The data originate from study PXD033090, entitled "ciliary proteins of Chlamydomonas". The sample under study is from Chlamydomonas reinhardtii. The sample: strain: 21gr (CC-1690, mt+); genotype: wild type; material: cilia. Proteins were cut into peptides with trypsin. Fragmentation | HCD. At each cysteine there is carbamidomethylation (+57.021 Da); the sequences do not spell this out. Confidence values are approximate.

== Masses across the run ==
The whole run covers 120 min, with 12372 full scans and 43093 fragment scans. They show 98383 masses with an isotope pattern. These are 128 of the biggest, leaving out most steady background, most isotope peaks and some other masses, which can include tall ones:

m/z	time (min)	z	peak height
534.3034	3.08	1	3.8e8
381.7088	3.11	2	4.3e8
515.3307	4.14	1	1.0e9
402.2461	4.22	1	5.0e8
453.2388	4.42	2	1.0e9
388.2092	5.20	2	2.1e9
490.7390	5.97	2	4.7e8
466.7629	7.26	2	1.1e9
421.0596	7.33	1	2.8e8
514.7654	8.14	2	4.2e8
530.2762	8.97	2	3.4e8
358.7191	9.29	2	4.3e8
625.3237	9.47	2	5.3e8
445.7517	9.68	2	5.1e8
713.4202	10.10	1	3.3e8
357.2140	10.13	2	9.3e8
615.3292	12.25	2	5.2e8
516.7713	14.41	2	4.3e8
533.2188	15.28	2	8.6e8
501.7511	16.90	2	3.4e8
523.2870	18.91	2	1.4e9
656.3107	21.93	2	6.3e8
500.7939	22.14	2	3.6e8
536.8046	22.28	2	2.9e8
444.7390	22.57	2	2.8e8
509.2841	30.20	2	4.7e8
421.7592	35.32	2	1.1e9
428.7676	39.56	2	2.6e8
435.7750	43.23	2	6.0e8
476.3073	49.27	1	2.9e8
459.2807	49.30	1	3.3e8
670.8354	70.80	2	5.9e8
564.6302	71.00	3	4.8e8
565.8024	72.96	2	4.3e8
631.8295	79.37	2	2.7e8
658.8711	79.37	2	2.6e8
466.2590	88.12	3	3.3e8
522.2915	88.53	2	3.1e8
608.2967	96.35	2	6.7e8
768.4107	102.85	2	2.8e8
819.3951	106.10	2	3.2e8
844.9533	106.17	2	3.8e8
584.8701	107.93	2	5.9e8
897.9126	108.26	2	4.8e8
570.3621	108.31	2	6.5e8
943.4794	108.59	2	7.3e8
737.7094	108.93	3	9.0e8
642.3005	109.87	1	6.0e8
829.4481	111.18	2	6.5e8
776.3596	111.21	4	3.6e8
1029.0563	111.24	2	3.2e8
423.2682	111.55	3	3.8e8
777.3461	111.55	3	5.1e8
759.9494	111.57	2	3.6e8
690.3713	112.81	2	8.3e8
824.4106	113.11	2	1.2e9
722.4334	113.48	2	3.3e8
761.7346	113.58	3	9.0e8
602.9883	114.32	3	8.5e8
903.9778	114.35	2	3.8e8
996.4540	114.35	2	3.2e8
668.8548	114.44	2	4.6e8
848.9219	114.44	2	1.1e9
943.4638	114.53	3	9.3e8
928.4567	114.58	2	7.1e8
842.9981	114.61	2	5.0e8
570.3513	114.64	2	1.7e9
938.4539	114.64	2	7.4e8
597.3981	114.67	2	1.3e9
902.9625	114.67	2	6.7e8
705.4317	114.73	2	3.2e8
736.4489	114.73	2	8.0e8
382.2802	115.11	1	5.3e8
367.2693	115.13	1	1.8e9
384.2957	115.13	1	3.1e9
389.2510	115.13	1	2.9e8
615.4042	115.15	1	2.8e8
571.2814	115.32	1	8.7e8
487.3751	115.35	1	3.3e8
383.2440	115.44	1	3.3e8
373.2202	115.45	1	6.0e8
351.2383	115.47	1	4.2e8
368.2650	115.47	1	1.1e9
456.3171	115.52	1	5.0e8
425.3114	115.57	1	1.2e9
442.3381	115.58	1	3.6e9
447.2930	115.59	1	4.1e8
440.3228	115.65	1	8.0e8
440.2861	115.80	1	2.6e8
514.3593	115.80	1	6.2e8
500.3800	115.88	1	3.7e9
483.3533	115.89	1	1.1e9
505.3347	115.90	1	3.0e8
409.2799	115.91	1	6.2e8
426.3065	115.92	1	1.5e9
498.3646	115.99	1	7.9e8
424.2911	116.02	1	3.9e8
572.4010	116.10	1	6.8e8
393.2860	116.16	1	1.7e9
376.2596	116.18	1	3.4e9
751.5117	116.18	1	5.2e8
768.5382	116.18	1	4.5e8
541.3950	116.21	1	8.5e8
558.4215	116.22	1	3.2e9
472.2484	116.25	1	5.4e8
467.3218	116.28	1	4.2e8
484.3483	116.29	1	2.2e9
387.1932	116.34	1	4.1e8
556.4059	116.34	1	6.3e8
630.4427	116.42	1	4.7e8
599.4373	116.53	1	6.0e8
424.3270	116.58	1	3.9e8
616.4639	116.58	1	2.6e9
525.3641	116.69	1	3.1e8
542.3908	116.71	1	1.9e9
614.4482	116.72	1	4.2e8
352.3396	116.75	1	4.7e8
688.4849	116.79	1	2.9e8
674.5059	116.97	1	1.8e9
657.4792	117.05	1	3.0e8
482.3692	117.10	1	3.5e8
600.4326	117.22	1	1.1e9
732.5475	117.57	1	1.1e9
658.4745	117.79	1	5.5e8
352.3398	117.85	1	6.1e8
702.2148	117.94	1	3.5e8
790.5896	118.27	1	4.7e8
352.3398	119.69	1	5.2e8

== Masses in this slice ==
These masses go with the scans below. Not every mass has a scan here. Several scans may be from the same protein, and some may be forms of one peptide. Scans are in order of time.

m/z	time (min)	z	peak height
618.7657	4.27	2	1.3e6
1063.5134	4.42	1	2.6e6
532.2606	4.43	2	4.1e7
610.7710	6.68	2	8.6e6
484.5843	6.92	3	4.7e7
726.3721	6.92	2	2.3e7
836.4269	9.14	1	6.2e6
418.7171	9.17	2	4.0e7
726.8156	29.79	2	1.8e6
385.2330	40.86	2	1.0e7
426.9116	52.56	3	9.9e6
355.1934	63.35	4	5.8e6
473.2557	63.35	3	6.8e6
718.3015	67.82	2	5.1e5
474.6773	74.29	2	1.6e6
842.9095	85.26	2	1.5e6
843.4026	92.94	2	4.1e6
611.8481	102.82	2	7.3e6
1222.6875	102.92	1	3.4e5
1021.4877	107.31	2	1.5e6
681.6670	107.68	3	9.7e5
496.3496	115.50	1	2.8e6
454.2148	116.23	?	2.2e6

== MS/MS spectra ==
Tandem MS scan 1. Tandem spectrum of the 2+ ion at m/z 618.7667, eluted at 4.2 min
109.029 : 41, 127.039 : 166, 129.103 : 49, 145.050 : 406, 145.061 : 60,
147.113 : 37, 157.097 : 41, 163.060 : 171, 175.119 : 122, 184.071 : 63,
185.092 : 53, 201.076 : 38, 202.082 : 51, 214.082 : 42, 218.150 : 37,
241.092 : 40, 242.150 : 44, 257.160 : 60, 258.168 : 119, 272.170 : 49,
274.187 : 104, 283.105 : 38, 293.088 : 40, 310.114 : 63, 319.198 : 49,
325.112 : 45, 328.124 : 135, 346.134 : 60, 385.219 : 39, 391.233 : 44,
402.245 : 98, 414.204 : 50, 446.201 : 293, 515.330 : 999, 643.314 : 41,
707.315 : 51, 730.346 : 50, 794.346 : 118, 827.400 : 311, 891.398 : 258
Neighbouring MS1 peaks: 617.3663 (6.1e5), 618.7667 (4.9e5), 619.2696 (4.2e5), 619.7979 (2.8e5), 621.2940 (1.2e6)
What each peak is: 175.12 y1 +R | 272.17 y2 +P | 707.32 y7 | 794.35 y8 +S | 891.40 y9 +P | 446.20 y9^2 | 202.08 b3 +GGS | 346.13 b5 +GS | 643.31 y7-64 | 730.35 y8-64 | 827.40 y9-64 | 414.20 y9-64^2 | 184.07 b3-18 | 241.09 b4-18 | 328.12 b5-18
Top candidate: GGSGSPSGGM(+15.99)SSPR (probable)
Protein: PAS domain-containing protein (CHLRE_08g362100v5, A0A2K3DGM5)

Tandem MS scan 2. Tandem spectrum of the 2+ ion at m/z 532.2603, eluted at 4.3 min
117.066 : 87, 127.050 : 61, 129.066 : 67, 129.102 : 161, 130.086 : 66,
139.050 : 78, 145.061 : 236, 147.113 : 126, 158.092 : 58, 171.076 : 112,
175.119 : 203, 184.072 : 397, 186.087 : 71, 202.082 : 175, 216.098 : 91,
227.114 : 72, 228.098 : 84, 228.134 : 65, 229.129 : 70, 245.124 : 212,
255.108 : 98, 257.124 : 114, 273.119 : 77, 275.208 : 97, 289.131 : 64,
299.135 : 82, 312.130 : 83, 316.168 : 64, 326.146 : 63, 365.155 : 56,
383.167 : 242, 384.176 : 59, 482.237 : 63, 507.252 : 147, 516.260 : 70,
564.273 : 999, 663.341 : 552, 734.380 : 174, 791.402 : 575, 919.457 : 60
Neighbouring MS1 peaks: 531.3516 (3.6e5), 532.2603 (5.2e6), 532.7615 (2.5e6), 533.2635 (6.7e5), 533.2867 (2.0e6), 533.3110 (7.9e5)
What each peak is: 175.12 y1 +R | 507.25 y5 | 564.27 y6 +G | 663.34 y7 +V | 734.38 y8 +A | 791.40 y9 +G | 919.46 y11 +GA | 145.06 b2 +GS | 202.08 b3 +G | 273.12 b4 +A | 158.09 y1-17 | 245.12 y2-17 | 127.05 b2-18 | 184.07 b3-18 | 255.11 b4-18 | 312.13 b5-18 | 383.17 b6-18 | 482.24 b7-18 | 117.07 a2 | 129.07 int. GA | 186.09 int. GAG | 216.10 int. SGA | 228.13 int. GAV | 257.12 int. GAGA
Top candidate: GSGAGAVGGTSSR (secure)
Protein: PAS domain-containing protein (CHLRE_08g362100v5, A0A2K3DGM5)

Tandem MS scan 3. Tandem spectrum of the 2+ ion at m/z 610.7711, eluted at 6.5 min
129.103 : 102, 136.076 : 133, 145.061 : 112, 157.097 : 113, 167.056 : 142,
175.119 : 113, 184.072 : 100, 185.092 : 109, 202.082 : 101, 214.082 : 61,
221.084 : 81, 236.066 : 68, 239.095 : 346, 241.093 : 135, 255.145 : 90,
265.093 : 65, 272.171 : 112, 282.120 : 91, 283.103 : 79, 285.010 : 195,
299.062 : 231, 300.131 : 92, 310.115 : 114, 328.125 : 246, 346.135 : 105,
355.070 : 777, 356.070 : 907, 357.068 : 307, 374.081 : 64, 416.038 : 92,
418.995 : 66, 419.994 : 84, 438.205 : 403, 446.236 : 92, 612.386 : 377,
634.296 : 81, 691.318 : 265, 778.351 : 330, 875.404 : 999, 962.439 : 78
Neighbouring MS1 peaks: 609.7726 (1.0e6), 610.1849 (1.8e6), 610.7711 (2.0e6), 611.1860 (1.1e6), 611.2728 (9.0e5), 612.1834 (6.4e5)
Compared with scan 1, this peptide measures about 15.99 Da lighter. Recurring here: that scan's b3, b5, y1 and y2. Shifted by that mass, divided by the ion's charge: scan 1's y7 to 691.32, y8 to 778.35, y9 to 875.40, y9^2 to 438.21.
What each peak is: 175.12 y1 +R | 272.17 y2 +P | 446.24 y4 +SS | 634.30 y6 +GM | 691.32 y7 +G | 778.35 y8 +S | 875.40 y9 +P | 438.21 y9^2 | 962.44 y10 +S | 202.08 b3 +GGS | 346.14 b5 +GS | 255.15 y2-17 | 184.07 b3-18 | 241.09 b4-18 | 328.13 b5-18 | 145.06 int. GS | 157.10 int. SP-28 | 185.09 int. SP
Top candidate: GGSGSPSGGMSSPR (secure)
Protein: PAS domain-containing protein (CHLRE_08g362100v5, A0A2K3DGM5)

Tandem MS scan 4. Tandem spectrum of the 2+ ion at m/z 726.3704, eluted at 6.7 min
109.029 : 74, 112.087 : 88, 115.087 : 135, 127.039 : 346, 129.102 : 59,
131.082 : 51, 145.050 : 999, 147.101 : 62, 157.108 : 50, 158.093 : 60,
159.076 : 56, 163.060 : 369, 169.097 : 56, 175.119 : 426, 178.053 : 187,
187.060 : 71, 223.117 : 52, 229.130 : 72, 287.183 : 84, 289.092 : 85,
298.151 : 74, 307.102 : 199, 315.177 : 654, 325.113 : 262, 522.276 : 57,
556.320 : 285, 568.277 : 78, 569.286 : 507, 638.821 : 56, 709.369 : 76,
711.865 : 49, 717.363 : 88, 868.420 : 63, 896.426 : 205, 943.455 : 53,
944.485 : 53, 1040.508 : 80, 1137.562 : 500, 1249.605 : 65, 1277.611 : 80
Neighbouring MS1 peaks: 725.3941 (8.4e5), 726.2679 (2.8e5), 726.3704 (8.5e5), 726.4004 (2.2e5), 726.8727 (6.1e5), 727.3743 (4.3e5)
What each peak is: 175.12 y1 +R | 556.32 y6 | 943.46 y10 | 1040.51 y11 +P | 1137.56 y12 +P | 569.29 y12^2 | 159.08 b2 +SA | 315.18 b3 +R | 896.43 b9 | 568.28 b12^2 +PAA | 1277.61 b14 +AA | 157.11 y1-18 | 158.09 y1-17 | 229.13 y2-17 | 868.42 y9-18 | 638.82 y13-17^2 | 298.15 b3-17 | 131.08 a2 | 287.18 a3 | 717.36 precursor-18^2 | 169.10 int. PA | 112.09 imm. R-17
Top candidate: SARPPGSNEPAAAAR (secure)
Protein: PAS domain-containing protein (CHLRE_08g362100v5, A0A2K3DGM5)

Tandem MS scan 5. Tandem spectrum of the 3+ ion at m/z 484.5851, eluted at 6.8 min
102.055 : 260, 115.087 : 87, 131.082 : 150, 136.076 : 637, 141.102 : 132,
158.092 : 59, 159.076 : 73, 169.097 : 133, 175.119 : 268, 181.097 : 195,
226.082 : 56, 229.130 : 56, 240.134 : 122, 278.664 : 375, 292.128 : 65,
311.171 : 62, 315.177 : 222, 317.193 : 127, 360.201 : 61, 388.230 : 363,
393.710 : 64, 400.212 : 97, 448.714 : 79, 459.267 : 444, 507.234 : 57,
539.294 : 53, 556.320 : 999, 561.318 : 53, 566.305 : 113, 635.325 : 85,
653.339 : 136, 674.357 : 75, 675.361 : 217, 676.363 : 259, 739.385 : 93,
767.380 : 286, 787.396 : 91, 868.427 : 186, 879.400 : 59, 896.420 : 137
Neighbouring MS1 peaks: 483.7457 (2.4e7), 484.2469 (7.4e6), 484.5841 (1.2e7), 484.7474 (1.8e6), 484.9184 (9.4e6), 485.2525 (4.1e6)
Same neutral mass as scan 4, at another charge and at about the same time. The peaks in common include that scan's b2, b3, b9, y1 and y6.
What each peak is: 175.12 y1 +R | 317.19 y3 +AA | 388.23 y4 +A | 459.27 y5 +A | 556.32 y6 +P | 278.66 y6^2 | 159.08 b2 +SA | 315.18 b3 +R | 158.09 b3^2 | 566.31 b6 +PPG | 653.34 b7 +S | 767.38 b8 +N | 896.42 b9 +E | 448.71 b9^2 | 229.13 y2-17 | 539.29 y6-17 | 868.43 y9-18 | 635.33 b7-18 | 879.40 b9-17 | 131.08 a2 | 739.39 a8 | 141.10 int. PA-28 | 169.10 int. PA | 240.13 int. PAA | 311.17 int. PAAA | 102.06 imm. E
Top candidate: SARPPGSNEPAAAAR (secure)
Protein: PAS domain-containing protein (CHLRE_08g362100v5, A0A2K3DGM5)

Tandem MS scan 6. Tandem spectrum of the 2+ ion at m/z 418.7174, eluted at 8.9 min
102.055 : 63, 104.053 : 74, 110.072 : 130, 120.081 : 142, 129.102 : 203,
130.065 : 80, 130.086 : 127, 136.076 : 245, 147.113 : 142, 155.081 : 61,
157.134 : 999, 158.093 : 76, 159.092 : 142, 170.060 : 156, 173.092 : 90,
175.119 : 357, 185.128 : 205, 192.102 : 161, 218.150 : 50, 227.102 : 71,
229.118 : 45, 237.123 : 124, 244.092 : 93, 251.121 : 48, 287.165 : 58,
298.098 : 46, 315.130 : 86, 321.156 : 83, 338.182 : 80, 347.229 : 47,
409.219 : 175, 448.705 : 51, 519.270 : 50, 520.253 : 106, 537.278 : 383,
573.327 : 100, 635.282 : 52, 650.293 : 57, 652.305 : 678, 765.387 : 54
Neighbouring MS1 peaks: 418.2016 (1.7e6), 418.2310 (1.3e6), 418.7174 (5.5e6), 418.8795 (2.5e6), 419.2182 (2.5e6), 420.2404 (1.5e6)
What each peak is: 175.12 y1 +R | 338.18 y2 +Y | 409.22 y3 +A | 537.28 y4 +Q | 652.31 y5 +D | 765.39 y6 +L | 185.13 b2 +AL | 158.09 y1-17 | 321.16 y2-17 | 519.27 y4-18 | 520.25 y4-17 | 635.28 y5-17 | 157.13 a2 | 229.12 int. LD | 244.09 int. DQ | 315.13 int. DQA | 136.08 imm. Y
Top candidate: ALDQAYR (secure)
Protein: PAS domain-containing protein (CHLRE_08g362100v5, A0A2K3DGM5)

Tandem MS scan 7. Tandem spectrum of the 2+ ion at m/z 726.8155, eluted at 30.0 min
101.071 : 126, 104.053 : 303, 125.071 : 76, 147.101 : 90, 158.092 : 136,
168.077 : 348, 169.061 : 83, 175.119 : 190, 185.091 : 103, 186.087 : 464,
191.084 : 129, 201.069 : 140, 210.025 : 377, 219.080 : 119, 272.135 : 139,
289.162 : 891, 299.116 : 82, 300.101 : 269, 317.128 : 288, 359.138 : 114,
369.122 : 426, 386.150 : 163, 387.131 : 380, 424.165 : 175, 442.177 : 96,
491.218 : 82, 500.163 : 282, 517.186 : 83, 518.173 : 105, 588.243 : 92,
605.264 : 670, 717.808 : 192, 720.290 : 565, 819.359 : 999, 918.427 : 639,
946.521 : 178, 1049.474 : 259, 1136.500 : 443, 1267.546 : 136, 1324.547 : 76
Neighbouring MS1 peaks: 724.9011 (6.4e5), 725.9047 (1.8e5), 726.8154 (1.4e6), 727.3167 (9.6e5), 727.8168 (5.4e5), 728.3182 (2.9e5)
What each peak is: 175.12 y1 +R | 289.16 y2 +N | 491.22 y4 +SD | 605.26 y5 +N | 720.29 y6 +D | 819.36 y7 +V | 918.43 y8 +V | 1049.47 y9 +M | 1136.50 y10 +S | 1267.55 y11 +M | 186.09 b2 +QG | 317.13 b3 +M | 272.14 y2-17 | 168.08 b2-18 | 169.06 b2-17 | 299.12 b3-18 | 300.10 b3-17 | 386.15 b4-18 | 387.13 b4-17 | 517.19 b5-18 | 518.17 b5-17 | 101.07 a1 | 158.09 a2 | 717.81 precursor-18^2 | 191.08 int. MS-28 | 201.07 int. MS-18 | 219.08 int. MS | 104.05 imm. M
Top candidate: QGMSMVVDNSDNR (secure)
Protein: PAS domain-containing protein (CHLRE_08g362100v5, A0A2K3DGM5)

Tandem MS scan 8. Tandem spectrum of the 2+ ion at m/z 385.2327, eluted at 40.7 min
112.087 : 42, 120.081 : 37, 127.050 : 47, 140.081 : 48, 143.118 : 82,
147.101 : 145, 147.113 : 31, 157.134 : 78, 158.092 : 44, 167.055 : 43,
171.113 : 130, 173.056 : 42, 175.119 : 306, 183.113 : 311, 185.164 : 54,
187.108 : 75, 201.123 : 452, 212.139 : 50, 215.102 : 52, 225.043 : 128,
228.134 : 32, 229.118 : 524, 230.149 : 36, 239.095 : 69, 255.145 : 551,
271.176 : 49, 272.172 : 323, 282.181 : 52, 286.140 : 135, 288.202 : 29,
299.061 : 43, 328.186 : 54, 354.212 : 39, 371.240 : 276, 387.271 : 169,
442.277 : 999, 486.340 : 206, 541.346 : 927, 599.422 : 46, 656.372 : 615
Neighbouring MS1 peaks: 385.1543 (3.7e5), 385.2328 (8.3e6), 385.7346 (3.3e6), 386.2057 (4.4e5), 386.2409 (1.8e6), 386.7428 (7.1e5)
What each peak is: 175.12 y1 +R | 272.17 y2 +P | 371.24 y3 +V | 442.28 y4 +A | 541.35 y5 +V | 271.18 y5^2 | 656.37 y6 +D | 229.12 b2 +LD | 328.19 b3 +V | 158.09 y1-17 | 255.15 y2-17 | 354.21 y3-17 | 201.12 a2 | 143.12 int. VA-28 | 171.11 int. VA | 187.11 int. DV-28 | 215.10 int. DV | 286.14 int. DVA | 112.09 imm. R-17
Top candidate: LDVAVPR (secure)
Protein: PAS domain-containing protein (CHLRE_08g362100v5, A0A2K3DGM5)

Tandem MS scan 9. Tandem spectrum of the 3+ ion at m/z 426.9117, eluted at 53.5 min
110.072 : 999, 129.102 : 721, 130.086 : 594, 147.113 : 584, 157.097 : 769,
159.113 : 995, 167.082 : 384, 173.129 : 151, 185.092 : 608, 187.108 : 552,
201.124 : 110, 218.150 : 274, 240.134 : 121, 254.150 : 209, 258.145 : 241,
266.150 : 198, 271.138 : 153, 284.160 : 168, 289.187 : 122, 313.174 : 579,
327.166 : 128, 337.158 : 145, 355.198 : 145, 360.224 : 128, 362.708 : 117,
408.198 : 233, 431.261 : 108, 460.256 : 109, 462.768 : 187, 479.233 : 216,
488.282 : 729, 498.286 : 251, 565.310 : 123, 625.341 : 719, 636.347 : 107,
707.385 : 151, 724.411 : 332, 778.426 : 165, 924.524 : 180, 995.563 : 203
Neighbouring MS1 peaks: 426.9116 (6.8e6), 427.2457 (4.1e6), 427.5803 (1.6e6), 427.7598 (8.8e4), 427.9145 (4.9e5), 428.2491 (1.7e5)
What each peak is: 147.11 y1 +K | 218.15 y2 +A | 289.19 y3 +A | 360.22 y4 +A | 431.26 y5 +A | 488.28 y6 +G | 625.34 y7 +H | 313.17 y7^2 | 724.41 y8 +V | 362.71 y8^2 | 924.52 y10 +SL | 462.77 y10^2 | 995.56 y11 +A | 498.29 y11^2 | 185.09 b2 +PS | 284.16 b3 +V | 355.20 b4 +A | 460.26 b10^2 | 129.10 y1-18 | 130.09 y1-17 | 201.12 y2-17 | 707.39 y8-17 | 167.08 b2-18 | 266.15 b3-18 | 157.10 a2 | 159.11 int. SV-28 | 187.11 int. SV | 240.13 int. SVA-18 | 258.15 int. SVA | 271.14 int. GAAA | 110.07 imm. H
Top candidate: PSVASLVHGAAAAK (secure)
Protein: PAS domain-containing protein (CHLRE_08g362100v5, A0A2K3DGM5)

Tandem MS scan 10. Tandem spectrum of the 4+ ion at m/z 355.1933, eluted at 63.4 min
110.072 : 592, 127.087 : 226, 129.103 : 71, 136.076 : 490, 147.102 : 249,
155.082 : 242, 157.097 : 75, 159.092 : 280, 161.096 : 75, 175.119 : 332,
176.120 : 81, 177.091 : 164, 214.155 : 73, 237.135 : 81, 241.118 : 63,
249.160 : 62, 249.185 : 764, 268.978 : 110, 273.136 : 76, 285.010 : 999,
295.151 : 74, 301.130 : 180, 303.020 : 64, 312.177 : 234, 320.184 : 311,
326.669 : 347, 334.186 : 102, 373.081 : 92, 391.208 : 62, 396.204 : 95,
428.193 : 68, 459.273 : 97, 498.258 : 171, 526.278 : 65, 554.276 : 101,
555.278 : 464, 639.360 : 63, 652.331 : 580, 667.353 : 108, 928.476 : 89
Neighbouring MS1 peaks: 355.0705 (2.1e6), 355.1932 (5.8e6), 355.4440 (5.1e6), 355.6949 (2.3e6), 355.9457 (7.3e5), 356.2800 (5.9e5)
What each peak is: 175.12 y1 +R | 312.18 y2 +H | 498.26 y3 +W | 555.28 y4 +G | 652.33 y5 +P | 326.67 y5^2 | 928.48 y7 +YL | 157.10 b2 +VG | 295.15 y2-17 | 241.12 y3-17^2 | 129.10 a2 | 127.09 int. GP-28 | 155.08 int. GP | 237.14 int. VH | 273.14 int. HY-28 | 301.13 int. HY | 334.19 int. PVH | 391.21 int. GPVH | 110.07 imm. H | 136.08 imm. Y | 159.09 imm. W | 176.12 y1 iso1
Top candidate: VGPVHYLPGWHR (secure)
Protein: PAS domain-containing protein (CHLRE_08g362100v5, A0A2K3DGM5)

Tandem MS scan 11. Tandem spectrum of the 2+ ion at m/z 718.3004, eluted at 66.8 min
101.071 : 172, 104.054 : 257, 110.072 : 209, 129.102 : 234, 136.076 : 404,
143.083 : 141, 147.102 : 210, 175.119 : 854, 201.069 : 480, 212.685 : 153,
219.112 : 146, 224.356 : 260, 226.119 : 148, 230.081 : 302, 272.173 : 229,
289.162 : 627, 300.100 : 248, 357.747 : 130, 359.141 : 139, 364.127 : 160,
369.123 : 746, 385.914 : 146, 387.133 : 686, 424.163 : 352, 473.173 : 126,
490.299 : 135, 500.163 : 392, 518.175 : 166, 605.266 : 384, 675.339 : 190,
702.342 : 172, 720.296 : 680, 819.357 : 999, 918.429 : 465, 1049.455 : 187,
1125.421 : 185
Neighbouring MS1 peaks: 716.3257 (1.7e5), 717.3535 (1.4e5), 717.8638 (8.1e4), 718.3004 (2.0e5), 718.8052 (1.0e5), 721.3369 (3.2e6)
Relative to scan 7, the neutral mass is about 17.03 Da lighter. The peaks in common include scan 7's y1, y2, y5, y6, y7 and y8. Shifted by that mass: that scan's b3 to 300.10.
What each peak is: 175.12 y1 +R | 289.16 y2 +N | 605.27 y5 +NSD | 720.30 y6 +D | 819.36 y7 +V | 918.43 y8 +V | 300.10 b3 +(-17.03)-QGM | 387.13 b4 +S | 518.18 b5 +M | 369.12 b4-18 | 500.16 b5-18 | 359.14 a4 | 101.07 imm. Q | 104.05 imm. M
Top candidate: (-17.03)-QGMSMVVDNSDNR (secure)
Protein: PAS domain-containing protein (CHLRE_08g362100v5, A0A2K3DGM5)

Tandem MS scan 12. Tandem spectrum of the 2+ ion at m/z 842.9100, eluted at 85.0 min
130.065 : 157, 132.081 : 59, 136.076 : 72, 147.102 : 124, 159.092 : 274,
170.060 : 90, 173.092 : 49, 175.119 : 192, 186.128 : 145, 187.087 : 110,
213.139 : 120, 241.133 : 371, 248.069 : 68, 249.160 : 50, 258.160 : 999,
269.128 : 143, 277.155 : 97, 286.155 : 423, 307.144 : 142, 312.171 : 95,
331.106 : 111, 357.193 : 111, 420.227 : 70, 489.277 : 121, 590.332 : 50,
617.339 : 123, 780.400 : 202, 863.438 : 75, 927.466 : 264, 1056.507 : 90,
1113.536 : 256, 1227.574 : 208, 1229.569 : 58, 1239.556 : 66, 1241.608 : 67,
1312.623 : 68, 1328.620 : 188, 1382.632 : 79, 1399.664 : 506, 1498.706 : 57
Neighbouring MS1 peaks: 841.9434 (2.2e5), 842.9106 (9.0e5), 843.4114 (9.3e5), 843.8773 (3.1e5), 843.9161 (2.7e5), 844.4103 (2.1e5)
What each peak is: 175.12 y1 +R | 489.28 y4 +NTV | 617.34 y5 +Q | 780.40 y6 +Y | 927.47 y7 +F | 1056.51 y8 +E | 1113.54 y9 +G | 1227.57 y10 +N | 1328.62 y11 +T | 1399.66 y12 +A | 286.16 b2 +WV | 357.19 b3 +A | 1382.63 y12-17 | 258.16 a2 | 173.09 int. AT | 136.08 imm. Y | 159.09 imm. W
Top candidate: WVATNGEFYQNTVR (secure)
Protein: PAS domain-containing protein (CHLRE_08g362100v5, A0A2K3DGM5)

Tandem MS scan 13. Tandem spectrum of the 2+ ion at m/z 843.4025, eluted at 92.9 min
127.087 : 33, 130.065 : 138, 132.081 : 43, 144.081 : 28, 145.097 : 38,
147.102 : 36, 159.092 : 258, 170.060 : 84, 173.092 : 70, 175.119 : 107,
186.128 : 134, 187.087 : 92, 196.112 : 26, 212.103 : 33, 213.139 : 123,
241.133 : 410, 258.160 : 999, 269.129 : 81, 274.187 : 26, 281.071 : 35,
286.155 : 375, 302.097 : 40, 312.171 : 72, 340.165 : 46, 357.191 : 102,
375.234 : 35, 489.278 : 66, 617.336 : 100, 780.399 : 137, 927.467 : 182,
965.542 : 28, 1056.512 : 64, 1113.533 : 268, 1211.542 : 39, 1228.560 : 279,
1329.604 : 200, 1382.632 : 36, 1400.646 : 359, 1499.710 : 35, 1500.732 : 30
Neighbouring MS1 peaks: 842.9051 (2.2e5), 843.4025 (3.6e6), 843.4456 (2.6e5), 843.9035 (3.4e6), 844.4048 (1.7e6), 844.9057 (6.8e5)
Relative to scan 12, this peptide measures about 0.99 Da heavier. Recurring here: that scan's b3, y1, y4, y5, y6, y7, y8 and y9. Moved by the same mass: that scan's y10 to 1228.56, y11 to 1329.60, y12 to 1400.65.
What each peak is: 175.12 y1 +R | 274.19 y2 +V | 375.23 y3 +T | 489.28 y4 +N | 617.34 y5 +Q | 780.40 y6 +Y | 927.47 y7 +F | 1056.51 y8 +E | 1113.53 y9 +G | 1228.56 y10 +N(+0.98) | 1329.60 y11 +T | 1400.65 y12 +A | 1499.71 y13 +V | 286.16 b2 +WV | 357.19 b3 +A | 1211.54 y10-17 | 1382.63 y12-18 | 258.16 a2 | 145.10 int. AT-28 | 173.09 int. AT | 302.10 int. N(+0.98)GE | 159.09 imm. W
Top candidate: WVATN(+0.98)GEFYQNTVR (secure)
Protein: PAS domain-containing protein (CHLRE_08g362100v5, A0A2K3DGM5)

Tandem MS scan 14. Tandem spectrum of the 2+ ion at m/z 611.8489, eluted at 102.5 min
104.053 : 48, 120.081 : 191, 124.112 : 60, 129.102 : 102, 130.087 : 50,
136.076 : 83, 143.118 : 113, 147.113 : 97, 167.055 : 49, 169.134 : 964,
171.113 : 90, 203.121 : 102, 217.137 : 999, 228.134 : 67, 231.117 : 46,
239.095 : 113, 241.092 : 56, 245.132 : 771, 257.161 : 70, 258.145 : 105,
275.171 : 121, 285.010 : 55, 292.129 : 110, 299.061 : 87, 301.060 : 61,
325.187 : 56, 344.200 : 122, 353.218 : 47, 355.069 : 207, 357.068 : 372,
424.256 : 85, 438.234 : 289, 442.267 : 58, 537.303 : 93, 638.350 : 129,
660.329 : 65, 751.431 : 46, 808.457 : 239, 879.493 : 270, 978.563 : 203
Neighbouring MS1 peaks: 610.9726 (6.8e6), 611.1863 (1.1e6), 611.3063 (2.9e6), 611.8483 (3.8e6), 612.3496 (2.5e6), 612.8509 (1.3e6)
What each peak is: 147.11 y1 +K | 275.17 y2 +Q | 438.23 y3 +Y | 537.30 y4 +V | 638.35 y5 +T | 751.43 y6 +L | 808.46 y7 +G | 879.49 y8 +A | 978.56 y9 +V | 245.13 b2 +LM | 344.20 b3 +V | 129.10 y1-18 | 130.09 y1-17 | 257.16 y2-18 | 258.15 y2-17 | 217.14 a2 | 143.12 int. VA-28 | 171.11 int. VA | 203.12 int. MV-28 | 228.13 int. VAG | 231.12 int. MV | 292.13 int. YQ | 104.05 imm. M | 136.08 imm. Y
Top candidate: LMVAGLTVYQK (secure)
Protein: PAS domain-containing protein (CHLRE_08g362100v5, A0A2K3DGM5)

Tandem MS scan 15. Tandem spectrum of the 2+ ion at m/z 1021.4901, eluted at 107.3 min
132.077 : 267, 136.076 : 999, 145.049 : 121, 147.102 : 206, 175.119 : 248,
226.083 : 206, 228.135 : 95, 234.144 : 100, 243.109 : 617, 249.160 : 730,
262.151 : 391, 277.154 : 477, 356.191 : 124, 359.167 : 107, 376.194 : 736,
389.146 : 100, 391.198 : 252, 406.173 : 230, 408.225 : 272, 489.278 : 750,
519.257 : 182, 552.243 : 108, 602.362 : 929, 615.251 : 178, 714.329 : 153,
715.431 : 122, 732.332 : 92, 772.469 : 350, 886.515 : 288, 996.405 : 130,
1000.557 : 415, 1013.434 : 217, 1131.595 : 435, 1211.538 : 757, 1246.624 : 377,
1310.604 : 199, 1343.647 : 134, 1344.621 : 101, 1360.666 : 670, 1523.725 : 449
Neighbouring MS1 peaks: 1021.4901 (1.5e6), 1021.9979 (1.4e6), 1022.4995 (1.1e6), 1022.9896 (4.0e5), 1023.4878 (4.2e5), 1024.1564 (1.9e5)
What each peak is: 175.12 y1 +R | 262.15 y2 +S | 376.19 y3 +N | 489.28 y4 +L | 602.36 y5 +L | 772.47 y7 +GI | 886.52 y8 +N | 1000.56 y9 +N | 1131.60 y10 +M | 1246.62 y11 +D | 1360.67 y12 +N | 1523.73 y13 +Y | 277.15 b2 +YL | 391.20 b3 +N | 519.26 b4 +Q | 359.17 y3-17 | 1343.65 y12-17 | 249.16 a2 | 228.14 int. LN | 243.11 int. NQ | 356.19 int. LNQ | 406.17 int. NQY | 136.08 imm. Y
Top candidate: YLNQYNDMNNGILLNSR (secure)
Protein: PAS domain-containing protein (CHLRE_08g362100v5, A0A2K3DGM5)

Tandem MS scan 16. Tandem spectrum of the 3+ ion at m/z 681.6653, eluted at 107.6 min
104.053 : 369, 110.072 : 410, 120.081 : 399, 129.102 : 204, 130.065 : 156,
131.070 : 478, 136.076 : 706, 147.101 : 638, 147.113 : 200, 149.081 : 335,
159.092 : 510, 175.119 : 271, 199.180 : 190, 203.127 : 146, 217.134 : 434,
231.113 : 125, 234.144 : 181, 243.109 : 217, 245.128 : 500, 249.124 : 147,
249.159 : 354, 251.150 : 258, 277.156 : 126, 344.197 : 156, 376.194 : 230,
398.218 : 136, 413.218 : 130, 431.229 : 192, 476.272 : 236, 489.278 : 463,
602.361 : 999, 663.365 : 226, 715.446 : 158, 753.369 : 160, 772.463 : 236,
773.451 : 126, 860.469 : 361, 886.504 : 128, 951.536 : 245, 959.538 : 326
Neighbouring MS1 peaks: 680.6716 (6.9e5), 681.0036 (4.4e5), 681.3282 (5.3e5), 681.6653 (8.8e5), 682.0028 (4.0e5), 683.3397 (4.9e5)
What each peak is: 175.12 y1 +R | 376.19 y3 +NS | 489.28 y4 +L | 602.36 y5 +L | 715.45 y6 +I | 772.46 y7 +G | 886.50 y8 +N | 277.16 b2 +YL | 245.13 y2-17 | 753.37 y13-18^2 | 249.16 a2 | 104.05 imm. M | 136.08 imm. Y
Top candidate: YLNQYNDMNNGILLNSR as its M+1 isotope (probable) / YLNLYNDM(+15.99)NNGILLNSR (outside chance)
Another sequence also explains some of the peaks.
Protein: PAS domain-containing protein (CHLRE_08g362100v5, A0A2K3DGM5)

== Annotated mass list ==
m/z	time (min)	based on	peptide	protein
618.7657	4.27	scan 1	GGSGSPSGGM(+15.99)SSPR	PAS domain-containing protein (A0A2K3DGM5)
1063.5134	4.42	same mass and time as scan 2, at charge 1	GSGAGAVGGTSSR	PAS domain-containing protein (A0A2K3DGM5)
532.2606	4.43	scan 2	GSGAGAVGGTSSR	PAS domain-containing protein (A0A2K3DGM5)
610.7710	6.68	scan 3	GGSGSPSGGMSSPR	PAS domain-containing protein (A0A2K3DGM5)
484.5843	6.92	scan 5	SARPPGSNEPAAAAR	PAS domain-containing protein (A0A2K3DGM5)
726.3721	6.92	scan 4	SARPPGSNEPAAAAR	PAS domain-containing protein (A0A2K3DGM5)
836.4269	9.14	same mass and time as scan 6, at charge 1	ALDQAYR	PAS domain-containing protein (A0A2K3DGM5)
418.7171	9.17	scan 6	ALDQAYR	PAS domain-containing protein (A0A2K3DGM5)
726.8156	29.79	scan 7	QGMSMVVDNSDNR	PAS domain-containing protein (A0A2K3DGM5)
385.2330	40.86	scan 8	LDVAVPR	PAS domain-containing protein (A0A2K3DGM5)
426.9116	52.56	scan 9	PSVASLVHGAAAAK	PAS domain-containing protein (A0A2K3DGM5)
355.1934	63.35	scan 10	VGPVHYLPGWHR	PAS domain-containing protein (A0A2K3DGM5)
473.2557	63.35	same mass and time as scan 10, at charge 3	VGPVHYLPGWHR	PAS domain-containing protein (A0A2K3DGM5)
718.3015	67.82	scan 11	(-17.03)-QGMSMVVDNSDNR	PAS domain-containing protein (A0A2K3DGM5)
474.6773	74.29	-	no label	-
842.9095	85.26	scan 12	WVATNGEFYQNTVR	PAS domain-containing protein (A0A2K3DGM5)
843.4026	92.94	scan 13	WVATN(+0.98)GEFYQNTVR	PAS domain-containing protein (A0A2K3DGM5)
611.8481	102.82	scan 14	LMVAGLTVYQK	PAS domain-containing protein (A0A2K3DGM5)
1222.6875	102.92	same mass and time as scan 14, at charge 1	LMVAGLTVYQK	PAS domain-containing protein (A0A2K3DGM5)
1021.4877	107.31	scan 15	YLNQYNDMNNGILLNSR	PAS domain-containing protein (A0A2K3DGM5)
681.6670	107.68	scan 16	YLNQYNDMNNGILLNSR as its M+1 isotope	PAS domain-containing protein (A0A2K3DGM5)
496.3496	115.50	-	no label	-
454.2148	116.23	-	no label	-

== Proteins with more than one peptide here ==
- Scans 1, 2, 3, 4, 5, 6, 7, 8, 9, 10, 11, 12, 13, 14, 15 and 16: 11 peptides of PAS domain-containing protein (CHLRE_08g362100v5, A0A2K3DGM5). These scans cover residues 1357-1363, 1370-1383, 1497-1508, 1702-1714, 1792-1805, 1825-1838, 1889-1903, 1927-1939, 2045-2051, 2074-2090 and 2130-2140 of its 2848 residues.